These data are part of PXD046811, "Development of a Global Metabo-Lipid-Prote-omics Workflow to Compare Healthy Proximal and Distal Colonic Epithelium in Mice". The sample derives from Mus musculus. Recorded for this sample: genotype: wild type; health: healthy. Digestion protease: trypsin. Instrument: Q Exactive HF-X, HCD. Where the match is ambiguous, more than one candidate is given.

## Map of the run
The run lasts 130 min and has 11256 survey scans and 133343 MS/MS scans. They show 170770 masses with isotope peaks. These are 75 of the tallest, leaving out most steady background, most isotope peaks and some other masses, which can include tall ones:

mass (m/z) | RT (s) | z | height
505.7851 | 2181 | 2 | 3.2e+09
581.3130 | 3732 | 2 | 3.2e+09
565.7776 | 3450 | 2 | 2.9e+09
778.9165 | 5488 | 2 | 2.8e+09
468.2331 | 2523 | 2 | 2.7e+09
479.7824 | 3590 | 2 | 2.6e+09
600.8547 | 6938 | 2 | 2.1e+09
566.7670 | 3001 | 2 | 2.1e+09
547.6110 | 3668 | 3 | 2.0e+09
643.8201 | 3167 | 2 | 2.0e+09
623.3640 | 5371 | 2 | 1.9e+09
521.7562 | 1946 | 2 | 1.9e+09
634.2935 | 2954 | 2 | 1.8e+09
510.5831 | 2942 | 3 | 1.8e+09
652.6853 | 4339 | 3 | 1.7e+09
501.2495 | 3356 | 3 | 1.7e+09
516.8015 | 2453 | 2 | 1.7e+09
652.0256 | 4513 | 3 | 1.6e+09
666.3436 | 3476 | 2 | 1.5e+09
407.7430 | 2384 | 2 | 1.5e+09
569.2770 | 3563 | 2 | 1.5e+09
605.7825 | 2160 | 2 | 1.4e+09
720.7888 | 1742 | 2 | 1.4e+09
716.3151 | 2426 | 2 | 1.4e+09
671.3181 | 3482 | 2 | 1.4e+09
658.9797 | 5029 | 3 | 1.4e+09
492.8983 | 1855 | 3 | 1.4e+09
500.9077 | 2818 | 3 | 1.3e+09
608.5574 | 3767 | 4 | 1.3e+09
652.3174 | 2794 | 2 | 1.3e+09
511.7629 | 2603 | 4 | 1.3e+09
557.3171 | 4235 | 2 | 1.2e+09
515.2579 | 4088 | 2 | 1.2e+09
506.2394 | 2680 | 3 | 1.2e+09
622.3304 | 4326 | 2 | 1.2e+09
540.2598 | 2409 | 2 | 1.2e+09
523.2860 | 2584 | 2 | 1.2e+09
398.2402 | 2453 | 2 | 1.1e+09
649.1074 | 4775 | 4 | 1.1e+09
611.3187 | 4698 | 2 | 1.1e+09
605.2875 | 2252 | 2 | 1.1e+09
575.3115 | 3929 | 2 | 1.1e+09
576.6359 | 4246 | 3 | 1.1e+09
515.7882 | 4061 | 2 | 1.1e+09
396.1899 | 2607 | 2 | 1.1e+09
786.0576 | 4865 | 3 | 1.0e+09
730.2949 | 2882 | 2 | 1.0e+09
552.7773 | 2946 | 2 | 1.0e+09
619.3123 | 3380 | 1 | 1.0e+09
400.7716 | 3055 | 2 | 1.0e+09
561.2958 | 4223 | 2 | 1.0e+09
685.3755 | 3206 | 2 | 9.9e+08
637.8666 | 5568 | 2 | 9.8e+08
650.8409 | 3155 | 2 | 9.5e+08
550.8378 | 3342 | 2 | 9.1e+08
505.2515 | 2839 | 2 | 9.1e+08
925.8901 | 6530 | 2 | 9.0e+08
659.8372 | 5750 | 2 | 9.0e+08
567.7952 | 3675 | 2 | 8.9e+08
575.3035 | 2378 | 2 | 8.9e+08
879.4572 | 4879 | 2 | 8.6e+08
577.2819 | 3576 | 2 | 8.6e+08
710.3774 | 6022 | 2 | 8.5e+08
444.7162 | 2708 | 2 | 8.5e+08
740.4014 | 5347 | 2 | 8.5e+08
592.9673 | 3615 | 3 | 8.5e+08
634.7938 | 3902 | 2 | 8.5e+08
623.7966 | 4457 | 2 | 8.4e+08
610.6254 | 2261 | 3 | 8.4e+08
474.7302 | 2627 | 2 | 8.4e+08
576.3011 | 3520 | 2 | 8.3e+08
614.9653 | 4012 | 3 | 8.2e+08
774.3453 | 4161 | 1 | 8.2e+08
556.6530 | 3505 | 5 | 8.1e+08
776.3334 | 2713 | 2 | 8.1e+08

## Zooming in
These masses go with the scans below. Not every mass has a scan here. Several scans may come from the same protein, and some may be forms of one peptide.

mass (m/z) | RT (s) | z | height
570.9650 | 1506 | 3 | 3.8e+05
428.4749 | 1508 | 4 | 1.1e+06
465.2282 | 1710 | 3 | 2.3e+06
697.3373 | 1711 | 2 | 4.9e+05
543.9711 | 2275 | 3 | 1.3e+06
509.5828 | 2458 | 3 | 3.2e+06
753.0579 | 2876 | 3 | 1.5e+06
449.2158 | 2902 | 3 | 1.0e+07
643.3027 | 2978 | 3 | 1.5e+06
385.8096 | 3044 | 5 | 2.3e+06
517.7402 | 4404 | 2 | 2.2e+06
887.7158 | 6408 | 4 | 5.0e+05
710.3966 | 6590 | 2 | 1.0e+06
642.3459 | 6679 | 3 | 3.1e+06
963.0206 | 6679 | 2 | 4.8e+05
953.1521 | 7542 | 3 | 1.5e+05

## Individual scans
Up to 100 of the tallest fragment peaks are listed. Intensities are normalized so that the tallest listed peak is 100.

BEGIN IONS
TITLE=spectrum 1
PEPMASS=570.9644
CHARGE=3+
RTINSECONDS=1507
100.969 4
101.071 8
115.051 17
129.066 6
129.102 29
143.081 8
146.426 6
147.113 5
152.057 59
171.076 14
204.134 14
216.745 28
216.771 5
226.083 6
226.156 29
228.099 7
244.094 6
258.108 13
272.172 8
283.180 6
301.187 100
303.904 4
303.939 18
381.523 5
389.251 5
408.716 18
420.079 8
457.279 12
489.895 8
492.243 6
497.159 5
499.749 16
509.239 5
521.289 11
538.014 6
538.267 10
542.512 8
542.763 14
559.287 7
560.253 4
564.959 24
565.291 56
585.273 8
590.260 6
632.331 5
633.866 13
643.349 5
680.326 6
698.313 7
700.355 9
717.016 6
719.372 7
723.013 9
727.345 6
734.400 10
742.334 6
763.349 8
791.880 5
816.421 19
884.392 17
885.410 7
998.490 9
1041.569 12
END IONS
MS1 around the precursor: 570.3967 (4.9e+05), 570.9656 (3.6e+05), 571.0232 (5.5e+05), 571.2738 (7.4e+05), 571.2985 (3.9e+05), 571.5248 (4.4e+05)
Annotation:
| m/z | ion |
|---|---|
| 389.251 | y3 |
| 632.331 | y5 |
| 719.372 | y6 |
| 816.421 | y7 |
| 408.716 | y7(2+) |
| 1041.569 | y9 |
| 521.289 | y9(2+) |
| 633.866 | y11(2+) |
| 734.400 | y13(2+) |
| 244.094 | b2 |
| 226.083 | b2-18 |
| 101.071 | a1 |
| 564.959 | p-18(3+) |
| 565.291 | p-17(3+) |
Proposed peptides:
1. QDSNPKPKPSNEITR | 99%

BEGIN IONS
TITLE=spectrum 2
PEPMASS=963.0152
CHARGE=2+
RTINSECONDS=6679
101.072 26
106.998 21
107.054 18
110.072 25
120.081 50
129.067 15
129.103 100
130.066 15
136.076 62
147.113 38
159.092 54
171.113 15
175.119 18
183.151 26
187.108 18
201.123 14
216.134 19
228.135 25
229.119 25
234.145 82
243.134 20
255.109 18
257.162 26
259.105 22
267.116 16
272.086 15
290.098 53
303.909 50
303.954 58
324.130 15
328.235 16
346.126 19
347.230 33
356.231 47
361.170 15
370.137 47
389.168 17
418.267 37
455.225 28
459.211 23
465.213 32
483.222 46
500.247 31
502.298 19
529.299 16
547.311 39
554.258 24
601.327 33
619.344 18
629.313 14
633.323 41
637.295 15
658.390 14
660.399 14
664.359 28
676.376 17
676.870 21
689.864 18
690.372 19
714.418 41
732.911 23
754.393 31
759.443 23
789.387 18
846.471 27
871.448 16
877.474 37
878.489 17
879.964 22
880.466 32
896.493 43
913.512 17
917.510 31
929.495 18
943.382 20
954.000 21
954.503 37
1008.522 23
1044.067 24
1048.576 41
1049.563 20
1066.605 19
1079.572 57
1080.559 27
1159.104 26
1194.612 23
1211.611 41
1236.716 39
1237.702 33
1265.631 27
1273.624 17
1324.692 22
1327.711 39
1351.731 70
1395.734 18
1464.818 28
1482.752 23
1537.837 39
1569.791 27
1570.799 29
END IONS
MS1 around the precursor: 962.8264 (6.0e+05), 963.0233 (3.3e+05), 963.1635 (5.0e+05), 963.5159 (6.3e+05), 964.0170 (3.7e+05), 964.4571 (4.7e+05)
Annotation:
| m/z | ion |
|---|---|
| 147.113 | y1 |
| 234.145 | y2 |
| 347.230 | y3 |
| 418.267 | y4 |
| 547.311 | y5 |
| 660.399 | y6 |
| 846.471 | y7 |
| 917.510 | y8 |
| 1211.611 | y10 |
| 1324.692 | y11 |
| 1395.734 | y12 |
| 1482.752 | y13 |
| 1569.791 | y14 |
| 257.162 | b3 |
| 356.231 | b4 |
| 601.327 | b7 |
| 714.418 | b8 |
| 877.474 | b9 |
| 1008.522 | b10 |
| 1079.572 | b11 |
| 1265.631 | b12 |
| 633.323 | b12(2+) |
| 689.864 | b13(2+) |
| 754.393 | b14(2+) |
| 129.103 | y1-18 |
| 216.134 | y2-18 |
| 529.299 | y5-18 |
| 328.235 | a4 |
| 954.000 | p-18(2+) |
| 954.503 | p-17(2+) |
| 228.135 | int. GAV |
| 389.168 | int. MAW |
| 500.247 | int. AWLE |
| 136.076 | imm(Y) |
| 159.092 | imm(W) |
| 690.372 | b13(2+) iso1 |
| 1570.799 | y14 iso1 |
Proposed peptides:
1. KGAVSSALYMAWLEALSK | 99%

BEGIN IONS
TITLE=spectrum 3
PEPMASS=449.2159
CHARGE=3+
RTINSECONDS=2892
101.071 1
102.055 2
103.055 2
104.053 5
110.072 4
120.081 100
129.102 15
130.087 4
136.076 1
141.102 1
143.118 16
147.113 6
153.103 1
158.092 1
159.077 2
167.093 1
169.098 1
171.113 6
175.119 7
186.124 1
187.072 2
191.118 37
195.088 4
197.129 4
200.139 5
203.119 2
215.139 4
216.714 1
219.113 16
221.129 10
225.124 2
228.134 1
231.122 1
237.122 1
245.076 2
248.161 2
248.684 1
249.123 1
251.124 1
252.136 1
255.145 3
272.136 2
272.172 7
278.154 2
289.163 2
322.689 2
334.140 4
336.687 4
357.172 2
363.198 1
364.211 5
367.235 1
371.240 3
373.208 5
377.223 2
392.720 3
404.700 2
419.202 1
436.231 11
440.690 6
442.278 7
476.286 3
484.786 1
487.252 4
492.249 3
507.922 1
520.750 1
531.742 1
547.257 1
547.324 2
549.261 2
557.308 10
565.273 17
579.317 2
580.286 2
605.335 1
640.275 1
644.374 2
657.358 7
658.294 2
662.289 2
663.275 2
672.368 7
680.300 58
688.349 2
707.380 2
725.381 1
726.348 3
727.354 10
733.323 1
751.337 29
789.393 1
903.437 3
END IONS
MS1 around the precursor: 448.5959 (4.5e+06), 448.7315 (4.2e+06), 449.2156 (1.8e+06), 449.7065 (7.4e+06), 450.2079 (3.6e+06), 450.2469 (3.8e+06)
Annotation:
| m/z | ion |
|---|---|
| 175.119 | y1 |
| 272.172 | y2 |
| 371.240 | y3 |
| 186.124 | y3(2+) |
| 442.278 | y4 |
| 557.308 | y5 |
| 688.349 | y6 |
| 789.393 | y7 |
| 903.437 | y8 |
| 520.750 | y9(2+) |
| 549.261 | y10(2+) |
| 249.123 | b2 |
| 658.294 | b6 |
| 158.092 | y1-17 |
| 255.145 | y2-17 |
| 221.129 | a2 |
| 278.154 | a3 |
| 104.053 | imm(M) |
| 110.072 | imm(H) |
| 120.081 | imm(F) |
Proposed peptides:
1. TFGHNTMDAVPR | 99%
Likely co-fragmented peptide: FADEFNR (2+), giving b2 219.113, y2 289.163, b3 334.140, y3 436.231, y4 565.273, y5 680.300, y6 751.337

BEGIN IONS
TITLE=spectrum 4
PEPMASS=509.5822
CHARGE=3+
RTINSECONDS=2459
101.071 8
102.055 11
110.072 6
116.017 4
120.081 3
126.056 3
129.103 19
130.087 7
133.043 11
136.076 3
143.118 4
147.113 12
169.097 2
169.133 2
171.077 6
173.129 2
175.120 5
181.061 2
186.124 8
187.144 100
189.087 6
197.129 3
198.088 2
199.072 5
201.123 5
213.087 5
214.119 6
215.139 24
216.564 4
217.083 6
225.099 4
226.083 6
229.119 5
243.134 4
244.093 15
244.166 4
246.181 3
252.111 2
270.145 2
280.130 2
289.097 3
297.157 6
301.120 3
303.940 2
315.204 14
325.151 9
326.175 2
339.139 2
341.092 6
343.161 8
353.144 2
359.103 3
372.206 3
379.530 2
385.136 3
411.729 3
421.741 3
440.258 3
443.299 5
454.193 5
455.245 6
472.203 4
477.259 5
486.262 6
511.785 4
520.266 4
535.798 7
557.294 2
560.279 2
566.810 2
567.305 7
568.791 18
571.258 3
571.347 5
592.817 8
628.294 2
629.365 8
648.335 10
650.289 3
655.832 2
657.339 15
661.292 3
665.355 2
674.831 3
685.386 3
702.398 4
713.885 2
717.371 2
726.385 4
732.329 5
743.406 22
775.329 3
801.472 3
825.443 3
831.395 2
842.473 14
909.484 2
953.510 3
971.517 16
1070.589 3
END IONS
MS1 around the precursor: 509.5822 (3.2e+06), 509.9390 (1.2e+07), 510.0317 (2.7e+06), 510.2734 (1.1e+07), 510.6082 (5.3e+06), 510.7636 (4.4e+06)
Annotation:
| m/z | ion |
|---|---|
| 147.113 | y1 |
| 246.181 | y2 |
| 571.347 | y5 |
| 685.386 | y6 |
| 411.729 | y7(2+) |
| 909.484 | y8 |
| 455.245 | y8(2+) |
| 511.785 | y9(2+) |
| 655.832 | y11(2+) |
| 217.083 | b2 |
| 129.103 | y1-18 |
| 130.087 | y1-17 |
| 566.810 | y10-18(2+) |
| 567.305 | y10-17(2+) |
| 199.072 | b2-18 |
| 359.103 | b3-18 |
| 102.055 | a1 |
| 189.087 | a2 |
| 101.071 | imm(Q) |
| 110.072 | imm(H) |
| 133.043 | imm(C(cam)) |
Proposed peptides:
1. ESC[+57.0215]QISHNPDIVK | 90%
Likely co-fragmented peptide: TLENVEVNGEKPAK (3+), giving b2 215.139, y3 315.204, y4 443.299, b5 557.294, y6 629.365, y7 743.406, y8 842.473, y9 971.517, y10 1070.589

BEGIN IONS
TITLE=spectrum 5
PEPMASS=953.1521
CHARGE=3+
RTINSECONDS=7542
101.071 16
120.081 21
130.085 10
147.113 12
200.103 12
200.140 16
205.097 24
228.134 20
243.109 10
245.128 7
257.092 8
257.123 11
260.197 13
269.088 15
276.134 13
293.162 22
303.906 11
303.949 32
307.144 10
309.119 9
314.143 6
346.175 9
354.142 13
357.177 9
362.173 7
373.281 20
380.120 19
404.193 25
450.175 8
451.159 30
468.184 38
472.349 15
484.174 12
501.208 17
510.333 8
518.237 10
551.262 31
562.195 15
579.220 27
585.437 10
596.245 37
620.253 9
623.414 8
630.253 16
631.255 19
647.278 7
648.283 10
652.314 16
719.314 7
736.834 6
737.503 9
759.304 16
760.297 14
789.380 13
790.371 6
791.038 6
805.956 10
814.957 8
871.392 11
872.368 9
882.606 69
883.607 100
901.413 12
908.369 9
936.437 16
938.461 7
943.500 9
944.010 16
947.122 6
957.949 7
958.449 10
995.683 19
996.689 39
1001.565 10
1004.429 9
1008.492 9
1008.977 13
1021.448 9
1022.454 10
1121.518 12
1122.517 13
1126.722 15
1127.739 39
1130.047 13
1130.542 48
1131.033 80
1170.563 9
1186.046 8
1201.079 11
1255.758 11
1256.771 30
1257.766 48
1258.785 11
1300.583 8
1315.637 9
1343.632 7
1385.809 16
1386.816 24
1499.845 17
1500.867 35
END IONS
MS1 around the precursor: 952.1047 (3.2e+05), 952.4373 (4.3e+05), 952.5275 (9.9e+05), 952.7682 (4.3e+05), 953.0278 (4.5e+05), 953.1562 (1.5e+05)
Annotation: no assignments
Proposed peptides: no confident match

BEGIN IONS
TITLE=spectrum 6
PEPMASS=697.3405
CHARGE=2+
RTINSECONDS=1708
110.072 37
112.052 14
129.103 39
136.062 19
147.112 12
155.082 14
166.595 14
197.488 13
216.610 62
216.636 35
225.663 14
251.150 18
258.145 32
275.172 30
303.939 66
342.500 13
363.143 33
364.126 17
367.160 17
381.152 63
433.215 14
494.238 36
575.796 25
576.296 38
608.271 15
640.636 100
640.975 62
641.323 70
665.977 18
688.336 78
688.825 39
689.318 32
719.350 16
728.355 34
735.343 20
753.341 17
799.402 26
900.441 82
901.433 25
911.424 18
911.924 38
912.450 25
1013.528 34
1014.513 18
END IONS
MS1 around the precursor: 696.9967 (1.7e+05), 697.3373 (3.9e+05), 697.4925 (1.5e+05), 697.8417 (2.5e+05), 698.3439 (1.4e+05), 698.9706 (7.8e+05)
Annotation:
| m/z | ion |
|---|---|
| 147.112 | y1 |
| 275.172 | y2 |
| 641.323 | y6 |
| 728.355 | y7 |
| 799.402 | y8 |
| 900.441 | y9 |
| 1013.528 | y10 |
| 575.796 | y11(2+) |
| 381.152 | b3 |
| 494.238 | b4 |
| 753.341 | b7 |
| 129.103 | y1-18 |
| 258.145 | y2-17 |
| 363.143 | b3-18 |
| 364.126 | b3-17 |
| 735.343 | b7-18 |
| 688.336 | p-18(2+) |
| 688.825 | p-17(2+) |
| 155.082 | int. PG |
| 251.150 | int. HL |
| 367.160 | int. PGPD |
| 110.072 | imm(H) |
Proposed peptides:
1. ENHLTASPGPDQK | 99%

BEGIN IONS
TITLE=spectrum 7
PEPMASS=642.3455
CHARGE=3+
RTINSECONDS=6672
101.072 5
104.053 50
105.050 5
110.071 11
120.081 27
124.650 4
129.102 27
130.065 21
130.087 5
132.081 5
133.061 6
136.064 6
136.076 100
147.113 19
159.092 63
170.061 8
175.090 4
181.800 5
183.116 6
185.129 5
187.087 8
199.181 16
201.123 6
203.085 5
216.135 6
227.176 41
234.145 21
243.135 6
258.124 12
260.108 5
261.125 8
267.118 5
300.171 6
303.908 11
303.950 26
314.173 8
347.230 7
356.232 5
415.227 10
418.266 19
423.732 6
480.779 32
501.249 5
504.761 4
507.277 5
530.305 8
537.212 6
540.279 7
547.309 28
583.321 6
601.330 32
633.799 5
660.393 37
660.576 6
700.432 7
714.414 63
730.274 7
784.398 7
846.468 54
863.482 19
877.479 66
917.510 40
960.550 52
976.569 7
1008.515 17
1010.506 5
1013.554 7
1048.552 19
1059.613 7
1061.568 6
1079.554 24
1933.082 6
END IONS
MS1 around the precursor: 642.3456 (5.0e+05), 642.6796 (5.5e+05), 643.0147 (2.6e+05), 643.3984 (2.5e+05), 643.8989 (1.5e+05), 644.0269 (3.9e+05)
Same neutral mass as scan 2, at another charge and at about the same time. Recurring here: scan 2's y1, y2, y3, y4, y5, y6, y7 and y8.
Annotation:
| m/z | ion |
|---|---|
| 147.113 | y1 |
| 234.145 | y2 |
| 347.230 | y3 |
| 418.266 | y4 |
| 547.309 | y5 |
| 660.393 | y6 |
| 846.468 | y7 |
| 917.510 | y8 |
| 1048.552 | y9 |
| 356.232 | b4 |
| 601.330 | b7 |
| 714.414 | b8 |
| 877.479 | b9 |
| 1008.515 | b10 |
| 504.761 | b10(2+) |
| 1079.554 | b11 |
| 540.279 | b11(2+) |
| 129.102 | y1-18 |
| 130.087 | y1-17 |
| 216.135 | y2-18 |
| 201.123 | y4-17(2+) |
| 415.227 | y7-17(2+) |
| 120.081 | b3-18(2+) |
| 583.321 | b7-18 |
| 175.090 | int. MA-28 |
| 185.129 | int. AL |
| 203.085 | int. MA |
| 243.135 | int. LE |
| 258.124 | int. AW |
| 300.171 | int. WL |
| 314.173 | int. LEA |
| 104.053 | imm(M) |
| 136.076 | imm(Y) |
| 159.092 | imm(W) |
Proposed peptides:
1. KGAVSSALYMAWLEALSK | 99%

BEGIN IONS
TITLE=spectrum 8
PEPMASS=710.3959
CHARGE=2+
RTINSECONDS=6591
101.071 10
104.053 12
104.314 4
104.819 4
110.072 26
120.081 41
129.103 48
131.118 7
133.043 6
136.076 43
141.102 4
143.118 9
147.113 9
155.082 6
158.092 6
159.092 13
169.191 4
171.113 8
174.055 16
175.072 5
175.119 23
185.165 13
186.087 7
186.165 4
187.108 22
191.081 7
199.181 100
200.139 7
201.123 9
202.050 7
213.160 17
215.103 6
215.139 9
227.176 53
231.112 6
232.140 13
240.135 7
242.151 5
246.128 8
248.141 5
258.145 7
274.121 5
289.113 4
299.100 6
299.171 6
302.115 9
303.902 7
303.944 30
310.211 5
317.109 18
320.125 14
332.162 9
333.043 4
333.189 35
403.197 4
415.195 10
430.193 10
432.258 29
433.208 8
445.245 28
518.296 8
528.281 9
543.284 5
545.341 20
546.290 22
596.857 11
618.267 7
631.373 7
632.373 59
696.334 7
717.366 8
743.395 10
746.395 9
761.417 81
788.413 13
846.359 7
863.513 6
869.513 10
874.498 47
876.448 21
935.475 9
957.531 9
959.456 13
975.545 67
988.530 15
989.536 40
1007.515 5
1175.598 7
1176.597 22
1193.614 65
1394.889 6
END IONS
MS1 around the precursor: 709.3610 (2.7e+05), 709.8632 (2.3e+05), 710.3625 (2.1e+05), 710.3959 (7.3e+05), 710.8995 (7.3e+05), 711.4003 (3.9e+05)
Annotation:
| m/z | ion |
|---|---|
| 175.119 | y1 |
| 232.140 | y2 |
| 333.189 | y3 |
| 432.258 | y4 |
| 545.341 | y5 |
| 632.373 | y6 |
| 761.417 | y7 |
| 874.498 | y8 |
| 975.545 | y9 |
| 1193.614 | y10 |
| 227.176 | b2 |
| 445.245 | b3 |
| 546.290 | b4 |
| 788.413 | b6 |
| 988.530 | b8 |
| 158.092 | y1-17 |
| 743.395 | y7-18 |
| 957.531 | y9-18 |
| 1175.598 | y10-18 |
| 1176.597 | y10-17 |
| 528.281 | b4-18 |
| 199.181 | a2 |
| 518.296 | a4 |
| 185.165 | int. LV-28 |
| 201.123 | int. SL |
| 213.160 | int. LV |
| 215.139 | int. TL |
| 240.135 | int. VTG-18 |
| 258.145 | int. VTG |
| 302.115 | int. W[+31.9898]T-18 |
| 320.125 | int. W[+31.9898]T |
| 332.162 | int. LW[+31.9898] |
| 415.195 | int. LW[+31.9898]T-18 |
| 433.208 | int. LW[+31.9898]T |
| 159.092 | imm(W) |
Proposed peptides:
1. LLW[+31.9898]TLESLVTGR | 90%

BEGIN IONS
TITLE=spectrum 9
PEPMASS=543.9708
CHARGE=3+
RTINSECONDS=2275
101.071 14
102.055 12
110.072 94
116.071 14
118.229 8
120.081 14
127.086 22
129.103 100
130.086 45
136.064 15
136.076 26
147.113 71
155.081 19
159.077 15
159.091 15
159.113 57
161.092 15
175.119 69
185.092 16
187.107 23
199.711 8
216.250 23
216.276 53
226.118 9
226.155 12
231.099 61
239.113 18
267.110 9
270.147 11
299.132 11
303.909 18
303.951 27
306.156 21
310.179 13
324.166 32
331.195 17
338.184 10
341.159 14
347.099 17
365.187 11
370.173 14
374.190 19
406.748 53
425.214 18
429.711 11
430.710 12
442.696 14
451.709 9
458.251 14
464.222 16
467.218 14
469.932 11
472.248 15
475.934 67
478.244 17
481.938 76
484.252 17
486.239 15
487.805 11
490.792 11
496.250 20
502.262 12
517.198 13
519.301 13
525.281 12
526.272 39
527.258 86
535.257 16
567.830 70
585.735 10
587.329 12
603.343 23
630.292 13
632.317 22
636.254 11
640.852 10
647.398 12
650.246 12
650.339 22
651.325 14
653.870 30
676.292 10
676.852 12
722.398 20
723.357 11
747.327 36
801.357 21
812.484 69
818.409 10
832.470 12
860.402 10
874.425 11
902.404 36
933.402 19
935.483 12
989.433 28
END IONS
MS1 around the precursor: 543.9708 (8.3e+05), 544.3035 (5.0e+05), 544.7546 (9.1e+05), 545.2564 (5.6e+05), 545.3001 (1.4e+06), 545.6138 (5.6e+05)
Annotation:
| m/z | ion |
|---|---|
| 147.113 | y1 |
| 587.329 | y5 |
| 812.484 | y7 |
| 406.748 | y7(2+) |
| 490.792 | y9(2+) |
| 519.301 | y10(2+) |
| 567.830 | y11(2+) |
| 603.343 | y12(2+) |
| 653.870 | y13(2+) |
| 722.398 | y14(2+) |
| 481.938 | y14(3+) |
| 187.107 | b2 |
| 324.166 | b3 |
| 425.214 | b4 |
| 496.250 | b5 |
| 374.190 | b8(2+) |
| 818.409 | b9 |
| 129.103 | y1-18 |
| 130.086 | y1-17 |
| 306.156 | b3-18 |
| 478.244 | b5-18 |
| 632.317 | b7-18 |
| 365.187 | b8-18(2+) |
| 676.852 | b14-18(2+) |
| 159.113 | a2 |
| 226.118 | int. APG |
| 338.184 | int. VHT |
| 102.055 | imm(E) |
| 110.072 | imm(H) |
Proposed peptides:
1. SVHTAPGPAPKEPTIK | 99%
Likely co-fragmented peptide: GPWAQDEER (2+), giving b2 155.081, y1 175.119, b3 341.159, y5 676.292, y6 747.327, y7 933.402

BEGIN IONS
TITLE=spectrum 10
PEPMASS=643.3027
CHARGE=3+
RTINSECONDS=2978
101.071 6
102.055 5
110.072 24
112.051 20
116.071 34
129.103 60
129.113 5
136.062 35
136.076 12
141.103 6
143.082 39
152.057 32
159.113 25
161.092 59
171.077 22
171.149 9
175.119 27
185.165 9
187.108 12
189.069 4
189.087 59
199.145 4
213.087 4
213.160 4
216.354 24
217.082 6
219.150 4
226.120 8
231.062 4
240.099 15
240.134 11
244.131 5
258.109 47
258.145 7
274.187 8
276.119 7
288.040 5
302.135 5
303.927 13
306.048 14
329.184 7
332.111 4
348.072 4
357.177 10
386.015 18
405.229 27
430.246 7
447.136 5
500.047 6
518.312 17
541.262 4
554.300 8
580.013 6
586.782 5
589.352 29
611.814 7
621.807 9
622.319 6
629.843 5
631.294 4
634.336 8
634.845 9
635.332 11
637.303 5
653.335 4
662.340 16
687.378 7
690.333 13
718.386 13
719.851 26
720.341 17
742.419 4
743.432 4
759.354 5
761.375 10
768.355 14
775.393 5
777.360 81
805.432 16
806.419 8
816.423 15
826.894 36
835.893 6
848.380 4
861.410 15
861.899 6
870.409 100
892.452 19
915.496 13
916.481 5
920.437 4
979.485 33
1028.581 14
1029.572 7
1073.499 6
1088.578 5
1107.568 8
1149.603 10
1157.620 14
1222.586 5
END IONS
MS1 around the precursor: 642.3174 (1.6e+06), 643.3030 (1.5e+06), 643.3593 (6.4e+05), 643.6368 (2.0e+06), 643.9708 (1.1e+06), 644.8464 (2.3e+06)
Annotation:
| m/z | ion |
|---|---|
| 175.119 | y1 |
| 274.187 | y2 |
| 405.229 | y3 |
| 518.312 | y4 |
| 589.352 | y5 |
| 718.386 | y6 |
| 805.432 | y7 |
| 892.452 | y8 |
| 979.485 | y9 |
| 1107.568 | y10 |
| 554.300 | y10(2+) |
| 1222.586 | y11 |
| 611.814 | y11(2+) |
| 662.340 | y12(2+) |
| 719.851 | y13(2+) |
| 777.360 | y14(2+) |
| 826.894 | y15(2+) |
| 870.409 | y16(2+) |
| 189.087 | b2 |
| 276.119 | b3 |
| 653.335 | y12-18(2+) |
| 768.355 | y14-18(2+) |
| 861.410 | y16-18(2+) |
| 861.899 | y16-17(2+) |
| 171.077 | b2-18 |
| 258.109 | b3-18 |
| 357.177 | b4-18 |
| 161.092 | a2 |
| 637.303 | p-18(3+) |
| 159.113 | int. SV-28 |
| 187.108 | int. SV |
| 217.082 | int. DT |
| 231.062 | int. DD |
| 244.131 | int. DK |
| 302.135 | int. SVD |
| 332.111 | int. DDT |
| 447.136 | int. DDTD |
| 102.055 | imm(E) |
| 129.113 | imm(R) |
Proposed peptides:
1. STSVDDTDKSSSEAIMVR | 99%
Likely co-fragmented peptide: KELVEAQELAR (2+), giving b2 258.145, y6 687.378, y7 816.423, y8 915.496, y9 1028.581, y10 1157.620

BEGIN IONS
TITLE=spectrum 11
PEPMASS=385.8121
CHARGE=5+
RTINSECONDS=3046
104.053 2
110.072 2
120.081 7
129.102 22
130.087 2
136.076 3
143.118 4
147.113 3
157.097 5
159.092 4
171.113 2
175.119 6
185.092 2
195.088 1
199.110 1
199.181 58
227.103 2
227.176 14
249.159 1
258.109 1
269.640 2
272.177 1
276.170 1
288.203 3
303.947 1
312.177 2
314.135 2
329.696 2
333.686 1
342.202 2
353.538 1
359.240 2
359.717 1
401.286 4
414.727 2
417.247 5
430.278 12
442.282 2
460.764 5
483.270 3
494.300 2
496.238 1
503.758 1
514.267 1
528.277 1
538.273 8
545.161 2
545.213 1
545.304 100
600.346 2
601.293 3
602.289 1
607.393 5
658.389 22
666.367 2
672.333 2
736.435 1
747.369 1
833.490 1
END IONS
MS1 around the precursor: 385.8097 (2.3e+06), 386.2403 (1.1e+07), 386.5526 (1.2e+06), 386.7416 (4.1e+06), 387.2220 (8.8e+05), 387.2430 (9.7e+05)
Annotation:
| m/z | ion |
|---|---|
| 175.119 | y1 |
| 312.177 | y2 |
| 538.273 | y4 |
| 269.640 | y4(2+) |
| 666.367 | y5 |
| 333.686 | y5(2+) |
| 483.270 | y7(2+) |
| 227.176 | b2 |
| 414.727 | b8(2+) |
| 199.181 | a2 |
| 104.053 | imm(M) |
| 110.072 | imm(H) |
| 159.092 | imm(W) |
Proposed peptides:
1. LLGHHVNGMWLKPEHR isolated at M+1 | 80%

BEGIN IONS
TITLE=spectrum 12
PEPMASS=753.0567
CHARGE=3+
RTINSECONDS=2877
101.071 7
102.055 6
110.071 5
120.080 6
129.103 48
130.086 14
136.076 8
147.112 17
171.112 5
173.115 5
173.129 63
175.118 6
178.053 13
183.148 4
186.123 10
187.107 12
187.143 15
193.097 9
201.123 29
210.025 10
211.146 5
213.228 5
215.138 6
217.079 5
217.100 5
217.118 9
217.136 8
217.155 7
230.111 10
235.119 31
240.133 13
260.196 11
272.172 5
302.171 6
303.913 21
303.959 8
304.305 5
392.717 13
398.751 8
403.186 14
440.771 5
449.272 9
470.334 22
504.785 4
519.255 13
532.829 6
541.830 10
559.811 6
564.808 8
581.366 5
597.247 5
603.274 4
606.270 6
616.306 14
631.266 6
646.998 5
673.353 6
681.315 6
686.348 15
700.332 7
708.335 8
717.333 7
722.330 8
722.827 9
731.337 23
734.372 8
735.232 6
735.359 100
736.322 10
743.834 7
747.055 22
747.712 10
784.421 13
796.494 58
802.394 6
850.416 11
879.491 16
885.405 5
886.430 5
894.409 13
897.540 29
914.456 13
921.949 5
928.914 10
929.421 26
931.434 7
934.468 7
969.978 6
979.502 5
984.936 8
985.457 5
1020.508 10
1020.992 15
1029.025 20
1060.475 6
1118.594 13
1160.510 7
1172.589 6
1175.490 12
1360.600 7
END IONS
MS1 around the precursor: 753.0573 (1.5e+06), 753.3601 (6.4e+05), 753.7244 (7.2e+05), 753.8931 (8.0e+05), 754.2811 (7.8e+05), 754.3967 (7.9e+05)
Annotation:
| m/z | ion |
|---|---|
| 147.112 | y1 |
| 260.196 | y2 |
| 187.143 | y3(2+) |
| 470.334 | y4 |
| 796.494 | y7 |
| 398.751 | y7(2+) |
| 897.540 | y8 |
| 449.272 | y8(2+) |
| 541.830 | y10(2+) |
| 850.416 | y15(2+) |
| 914.456 | y16(2+) |
| 1029.025 | y18(2+) |
| 686.348 | y18(3+) |
| 201.123 | b2 |
| 302.171 | b3 |
| 673.353 | b6 |
| 802.394 | b7 |
| 931.434 | b8 |
| 1060.475 | b9 |
| 1175.490 | b10 |
| 1360.600 | b12 |
| 731.337 | b13(2+) |
| 894.409 | b16(2+) |
| 129.103 | y1-18 |
| 130.086 | y1-17 |
| 581.366 | y5-17 |
| 532.829 | y10-18(2+) |
| 969.978 | y17-17(2+) |
| 1020.508 | y18-17(2+) |
| 722.330 | b13-18(2+) |
| 722.827 | b13-17(2+) |
| 885.405 | b16-18(2+) |
| 173.129 | a2 |
| 747.055 | p-18(3+) |
| 101.071 | imm(Q) |
| 102.055 | imm(E) |
Proposed peptides:
1. SITQKDEEEDGKTPTQPLLK | 99%

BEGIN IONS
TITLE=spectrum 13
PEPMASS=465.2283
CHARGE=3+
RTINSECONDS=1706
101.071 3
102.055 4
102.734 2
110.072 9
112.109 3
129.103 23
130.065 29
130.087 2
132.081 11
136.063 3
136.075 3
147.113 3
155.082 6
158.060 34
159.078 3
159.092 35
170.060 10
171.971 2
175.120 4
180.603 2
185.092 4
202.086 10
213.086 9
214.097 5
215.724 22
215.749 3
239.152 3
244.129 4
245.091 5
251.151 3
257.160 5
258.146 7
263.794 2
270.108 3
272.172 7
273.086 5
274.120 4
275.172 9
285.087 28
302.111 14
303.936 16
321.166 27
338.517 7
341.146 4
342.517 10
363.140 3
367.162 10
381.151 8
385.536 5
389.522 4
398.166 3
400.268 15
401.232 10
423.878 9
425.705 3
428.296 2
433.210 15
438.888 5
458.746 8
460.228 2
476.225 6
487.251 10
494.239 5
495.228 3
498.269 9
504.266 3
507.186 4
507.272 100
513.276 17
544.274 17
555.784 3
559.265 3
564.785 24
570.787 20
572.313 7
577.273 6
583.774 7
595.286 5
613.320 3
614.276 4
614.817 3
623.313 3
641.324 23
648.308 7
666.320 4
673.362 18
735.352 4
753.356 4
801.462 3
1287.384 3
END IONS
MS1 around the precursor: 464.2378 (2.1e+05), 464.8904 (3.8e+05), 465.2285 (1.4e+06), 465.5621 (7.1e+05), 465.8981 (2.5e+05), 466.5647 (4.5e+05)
The same neutral mass as scan 6, in a different charge state and at about the same time. The peaks in common include scan 6's b3, b4, b7, y1, y2 and y6.
Annotation:
| m/z | ion |
|---|---|
| 147.113 | y1 |
| 275.172 | y2 |
| 487.251 | y4 |
| 244.129 | y4(2+) |
| 544.274 | y5 |
| 641.324 | y6 |
| 321.166 | y6(2+) |
| 507.272 | y10(2+) |
| 381.151 | b3 |
| 494.239 | b4 |
| 595.286 | b5 |
| 666.320 | b6 |
| 753.356 | b7 |
| 425.705 | b8(2+) |
| 129.103 | y1-18 |
| 130.087 | y1-17 |
| 257.160 | y2-18 |
| 258.146 | y2-17 |
| 623.313 | y6-18 |
| 498.269 | y10-18(2+) |
| 363.140 | b3-18 |
| 476.225 | b4-18 |
| 577.273 | b5-18 |
| 648.308 | b6-18 |
| 735.352 | b7-18 |
| 102.055 | a1 |
| 270.108 | int. GPD |
| 341.146 | int. PDQ |
| 367.162 | int. PGPD |
| 398.166 | int. GPDQ |
| 101.071 | imm(Q) |
| 110.072 | imm(H) |
Proposed peptides:
1. ENHLTASPGPDQK | 99%

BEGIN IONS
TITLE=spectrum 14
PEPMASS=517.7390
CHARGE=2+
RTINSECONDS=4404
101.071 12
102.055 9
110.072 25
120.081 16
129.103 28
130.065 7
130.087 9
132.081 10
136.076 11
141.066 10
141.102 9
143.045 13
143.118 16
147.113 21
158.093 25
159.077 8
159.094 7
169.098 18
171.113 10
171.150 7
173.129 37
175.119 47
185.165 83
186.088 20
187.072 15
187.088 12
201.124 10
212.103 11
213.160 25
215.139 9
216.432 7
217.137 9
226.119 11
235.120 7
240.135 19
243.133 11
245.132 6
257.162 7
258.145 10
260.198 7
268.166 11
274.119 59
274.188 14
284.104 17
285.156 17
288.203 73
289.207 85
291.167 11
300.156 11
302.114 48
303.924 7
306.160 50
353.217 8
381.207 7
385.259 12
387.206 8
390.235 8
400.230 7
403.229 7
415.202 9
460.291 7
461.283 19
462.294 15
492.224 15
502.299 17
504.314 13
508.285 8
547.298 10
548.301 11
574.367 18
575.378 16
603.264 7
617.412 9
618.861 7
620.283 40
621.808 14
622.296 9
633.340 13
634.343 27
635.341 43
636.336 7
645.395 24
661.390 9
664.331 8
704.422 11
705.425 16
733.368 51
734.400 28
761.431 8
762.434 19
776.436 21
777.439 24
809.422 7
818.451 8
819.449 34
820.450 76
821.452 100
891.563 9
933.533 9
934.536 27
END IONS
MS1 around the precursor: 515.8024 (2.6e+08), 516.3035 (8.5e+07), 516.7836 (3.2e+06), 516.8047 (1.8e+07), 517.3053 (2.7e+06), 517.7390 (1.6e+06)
Annotation:
| m/z | ion |
|---|---|
| 175.119 | y1 |
| 306.160 | y2 |
| 492.224 | y4 |
| 620.283 | y5 |
| 733.368 | y6 |
| 302.114 | b2 |
| 415.202 | b3 |
| 158.093 | y1-17 |
| 284.104 | b2-18 |
| 274.119 | a2 |
| 387.206 | a3 |
| 101.071 | imm(Q) |
| 159.094 | imm(W) |
Proposed peptides:
1. DWLQADMR | 99%
Likely co-fragmented peptide: EGLVMVEVR (2+), giving b2 187.072, y2 274.188, b3 300.156, y3 403.229, y4 502.299, y5 633.340

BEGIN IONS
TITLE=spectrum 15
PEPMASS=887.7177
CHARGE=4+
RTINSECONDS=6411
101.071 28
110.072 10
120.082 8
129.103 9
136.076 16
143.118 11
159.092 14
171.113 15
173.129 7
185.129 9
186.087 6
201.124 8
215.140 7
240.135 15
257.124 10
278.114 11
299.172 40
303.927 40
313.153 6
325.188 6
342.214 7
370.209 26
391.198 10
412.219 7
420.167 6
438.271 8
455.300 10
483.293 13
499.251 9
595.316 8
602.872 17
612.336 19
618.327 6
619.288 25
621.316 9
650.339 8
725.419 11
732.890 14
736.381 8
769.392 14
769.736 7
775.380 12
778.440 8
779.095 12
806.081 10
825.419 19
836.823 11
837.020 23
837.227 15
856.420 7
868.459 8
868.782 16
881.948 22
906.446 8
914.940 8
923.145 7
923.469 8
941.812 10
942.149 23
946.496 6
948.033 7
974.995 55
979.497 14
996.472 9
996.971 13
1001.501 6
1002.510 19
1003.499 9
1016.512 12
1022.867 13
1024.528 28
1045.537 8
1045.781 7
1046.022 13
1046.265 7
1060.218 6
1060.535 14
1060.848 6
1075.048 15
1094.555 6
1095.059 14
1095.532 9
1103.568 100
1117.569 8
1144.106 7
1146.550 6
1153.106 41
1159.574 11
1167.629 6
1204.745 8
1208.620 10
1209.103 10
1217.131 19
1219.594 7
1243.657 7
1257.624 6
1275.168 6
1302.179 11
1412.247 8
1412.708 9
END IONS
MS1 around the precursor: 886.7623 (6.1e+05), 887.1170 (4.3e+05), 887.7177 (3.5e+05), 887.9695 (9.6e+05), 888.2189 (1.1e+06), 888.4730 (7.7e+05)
Annotation:
| m/z | ion |
|---|---|
| 619.288 | y6 |
| 825.419 | y16(2+) |
| 881.948 | y17(2+) |
| 974.995 | y18(2+) |
| 650.339 | y18(3+) |
| 1024.528 | y19(2+) |
| 1075.048 | y20(2+) |
| 1103.568 | y21(2+) |
| 1153.106 | y22(2+) |
| 1217.131 | y23(2+) |
| 1302.179 | y25(2+) |
| 868.459 | y25(3+) |
| 1412.247 | y27(2+) |
| 941.812 | y27(3+) |
| 979.497 | y28(3+) |
| 1060.218 | y30(3+) |
| 171.113 | b2 |
| 299.172 | b3 |
| 370.209 | b4 |
| 483.293 | b5 |
| 612.336 | b6 |
| 725.419 | b7 |
| 1002.510 | b10 |
| 1243.657 | b12 |
| 129.103 | y1-18 |
| 1094.555 | y21-18(2+) |
| 1095.059 | y21-17(2+) |
| 1144.106 | y22-18(2+) |
| 1208.620 | y23-17(2+) |
| 595.316 | b6-17 |
| 143.118 | a2 |
| 342.214 | a4 |
| 455.300 | a5 |
| 173.129 | int. TV-28 |
| 185.129 | int. AL |
| 186.087 | int. GQ |
| 201.124 | int. TV |
| 257.124 | int. GQA |
| 278.114 | int. GYG |
| 313.153 | int. PTGG |
| 391.198 | int. LGYG |
| 101.071 | imm(Q) |
| 110.072 | imm(H) |
| 136.076 | imm(Y) |
| 159.092 | imm(W) |
| 942.149 | y27(3+) iso1 |
Proposed peptides:
1. LGQALELGYGLQVGTVWINAHGLRDPAVPTGGC[+57.0215]K | 99%

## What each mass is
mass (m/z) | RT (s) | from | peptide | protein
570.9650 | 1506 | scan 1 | QDSNPKPKPSNEITR | Cobll1
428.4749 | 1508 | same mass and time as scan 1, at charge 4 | QDSNPKPKPSNEITR | Cobll1
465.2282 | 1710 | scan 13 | ENHLTASPGPDQK | Cobll1
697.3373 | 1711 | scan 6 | ENHLTASPGPDQK | Cobll1
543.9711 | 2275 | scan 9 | SVHTAPGPAPKEPTIK | Cobll1
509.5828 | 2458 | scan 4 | ESC[+57.0215]QISHNPDIVK | Cobll1
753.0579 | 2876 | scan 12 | SITQKDEEEDGKTPTQPLLK | Slc12a2
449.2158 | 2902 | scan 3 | TFGHNTMDAVPR | Slc12a2
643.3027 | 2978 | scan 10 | STSVDDTDKSSSEAIMVR | Cobll1
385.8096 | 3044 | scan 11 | LLGHHVNGMWLKPEHR isolated at M+1 (uncertain) | Aldh16a1, if the peptide is right
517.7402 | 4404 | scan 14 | DWLQADMR | Slc12a2
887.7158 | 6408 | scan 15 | LGQALELGYGLQVGTVWINAHGLRDPAVPTGGC[+57.0215]K | Aldh16a1
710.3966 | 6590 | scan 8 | LLW[+31.9898]TLESLVTGR | Aldh16a1
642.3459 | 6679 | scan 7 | KGAVSSALYMAWLEALSK | Slc12a2
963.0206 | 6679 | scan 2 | KGAVSSALYMAWLEALSK | Slc12a2
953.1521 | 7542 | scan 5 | unknown | -

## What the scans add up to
- Scans 1, 4, 6, 9, 10 and 13: 5 peptides of Cordon-bleu protein-like 1 (Cobll1, Q3UMF0). These scans cover residues 265-277, 364-381, 660-672, 792-806 and 969-984 of its 1273 residues.
- Scans 2, 3, 7, 12 and 14: 4 peptides of Solute carrier family 12 member 2 (Slc12a2, P55012). These scans cover residues 205-216, 884-891, 965-984 and 1168-1185 of its 1205 residues.
- Scans 8 and 15: 2 peptides of Aldehyde dehydrogenase family 16 member A1 (Aldh16a1, Q571I9). These scans cover residues 118-129 and 435-468 of its 802 residues. Scan 11 may belong here too.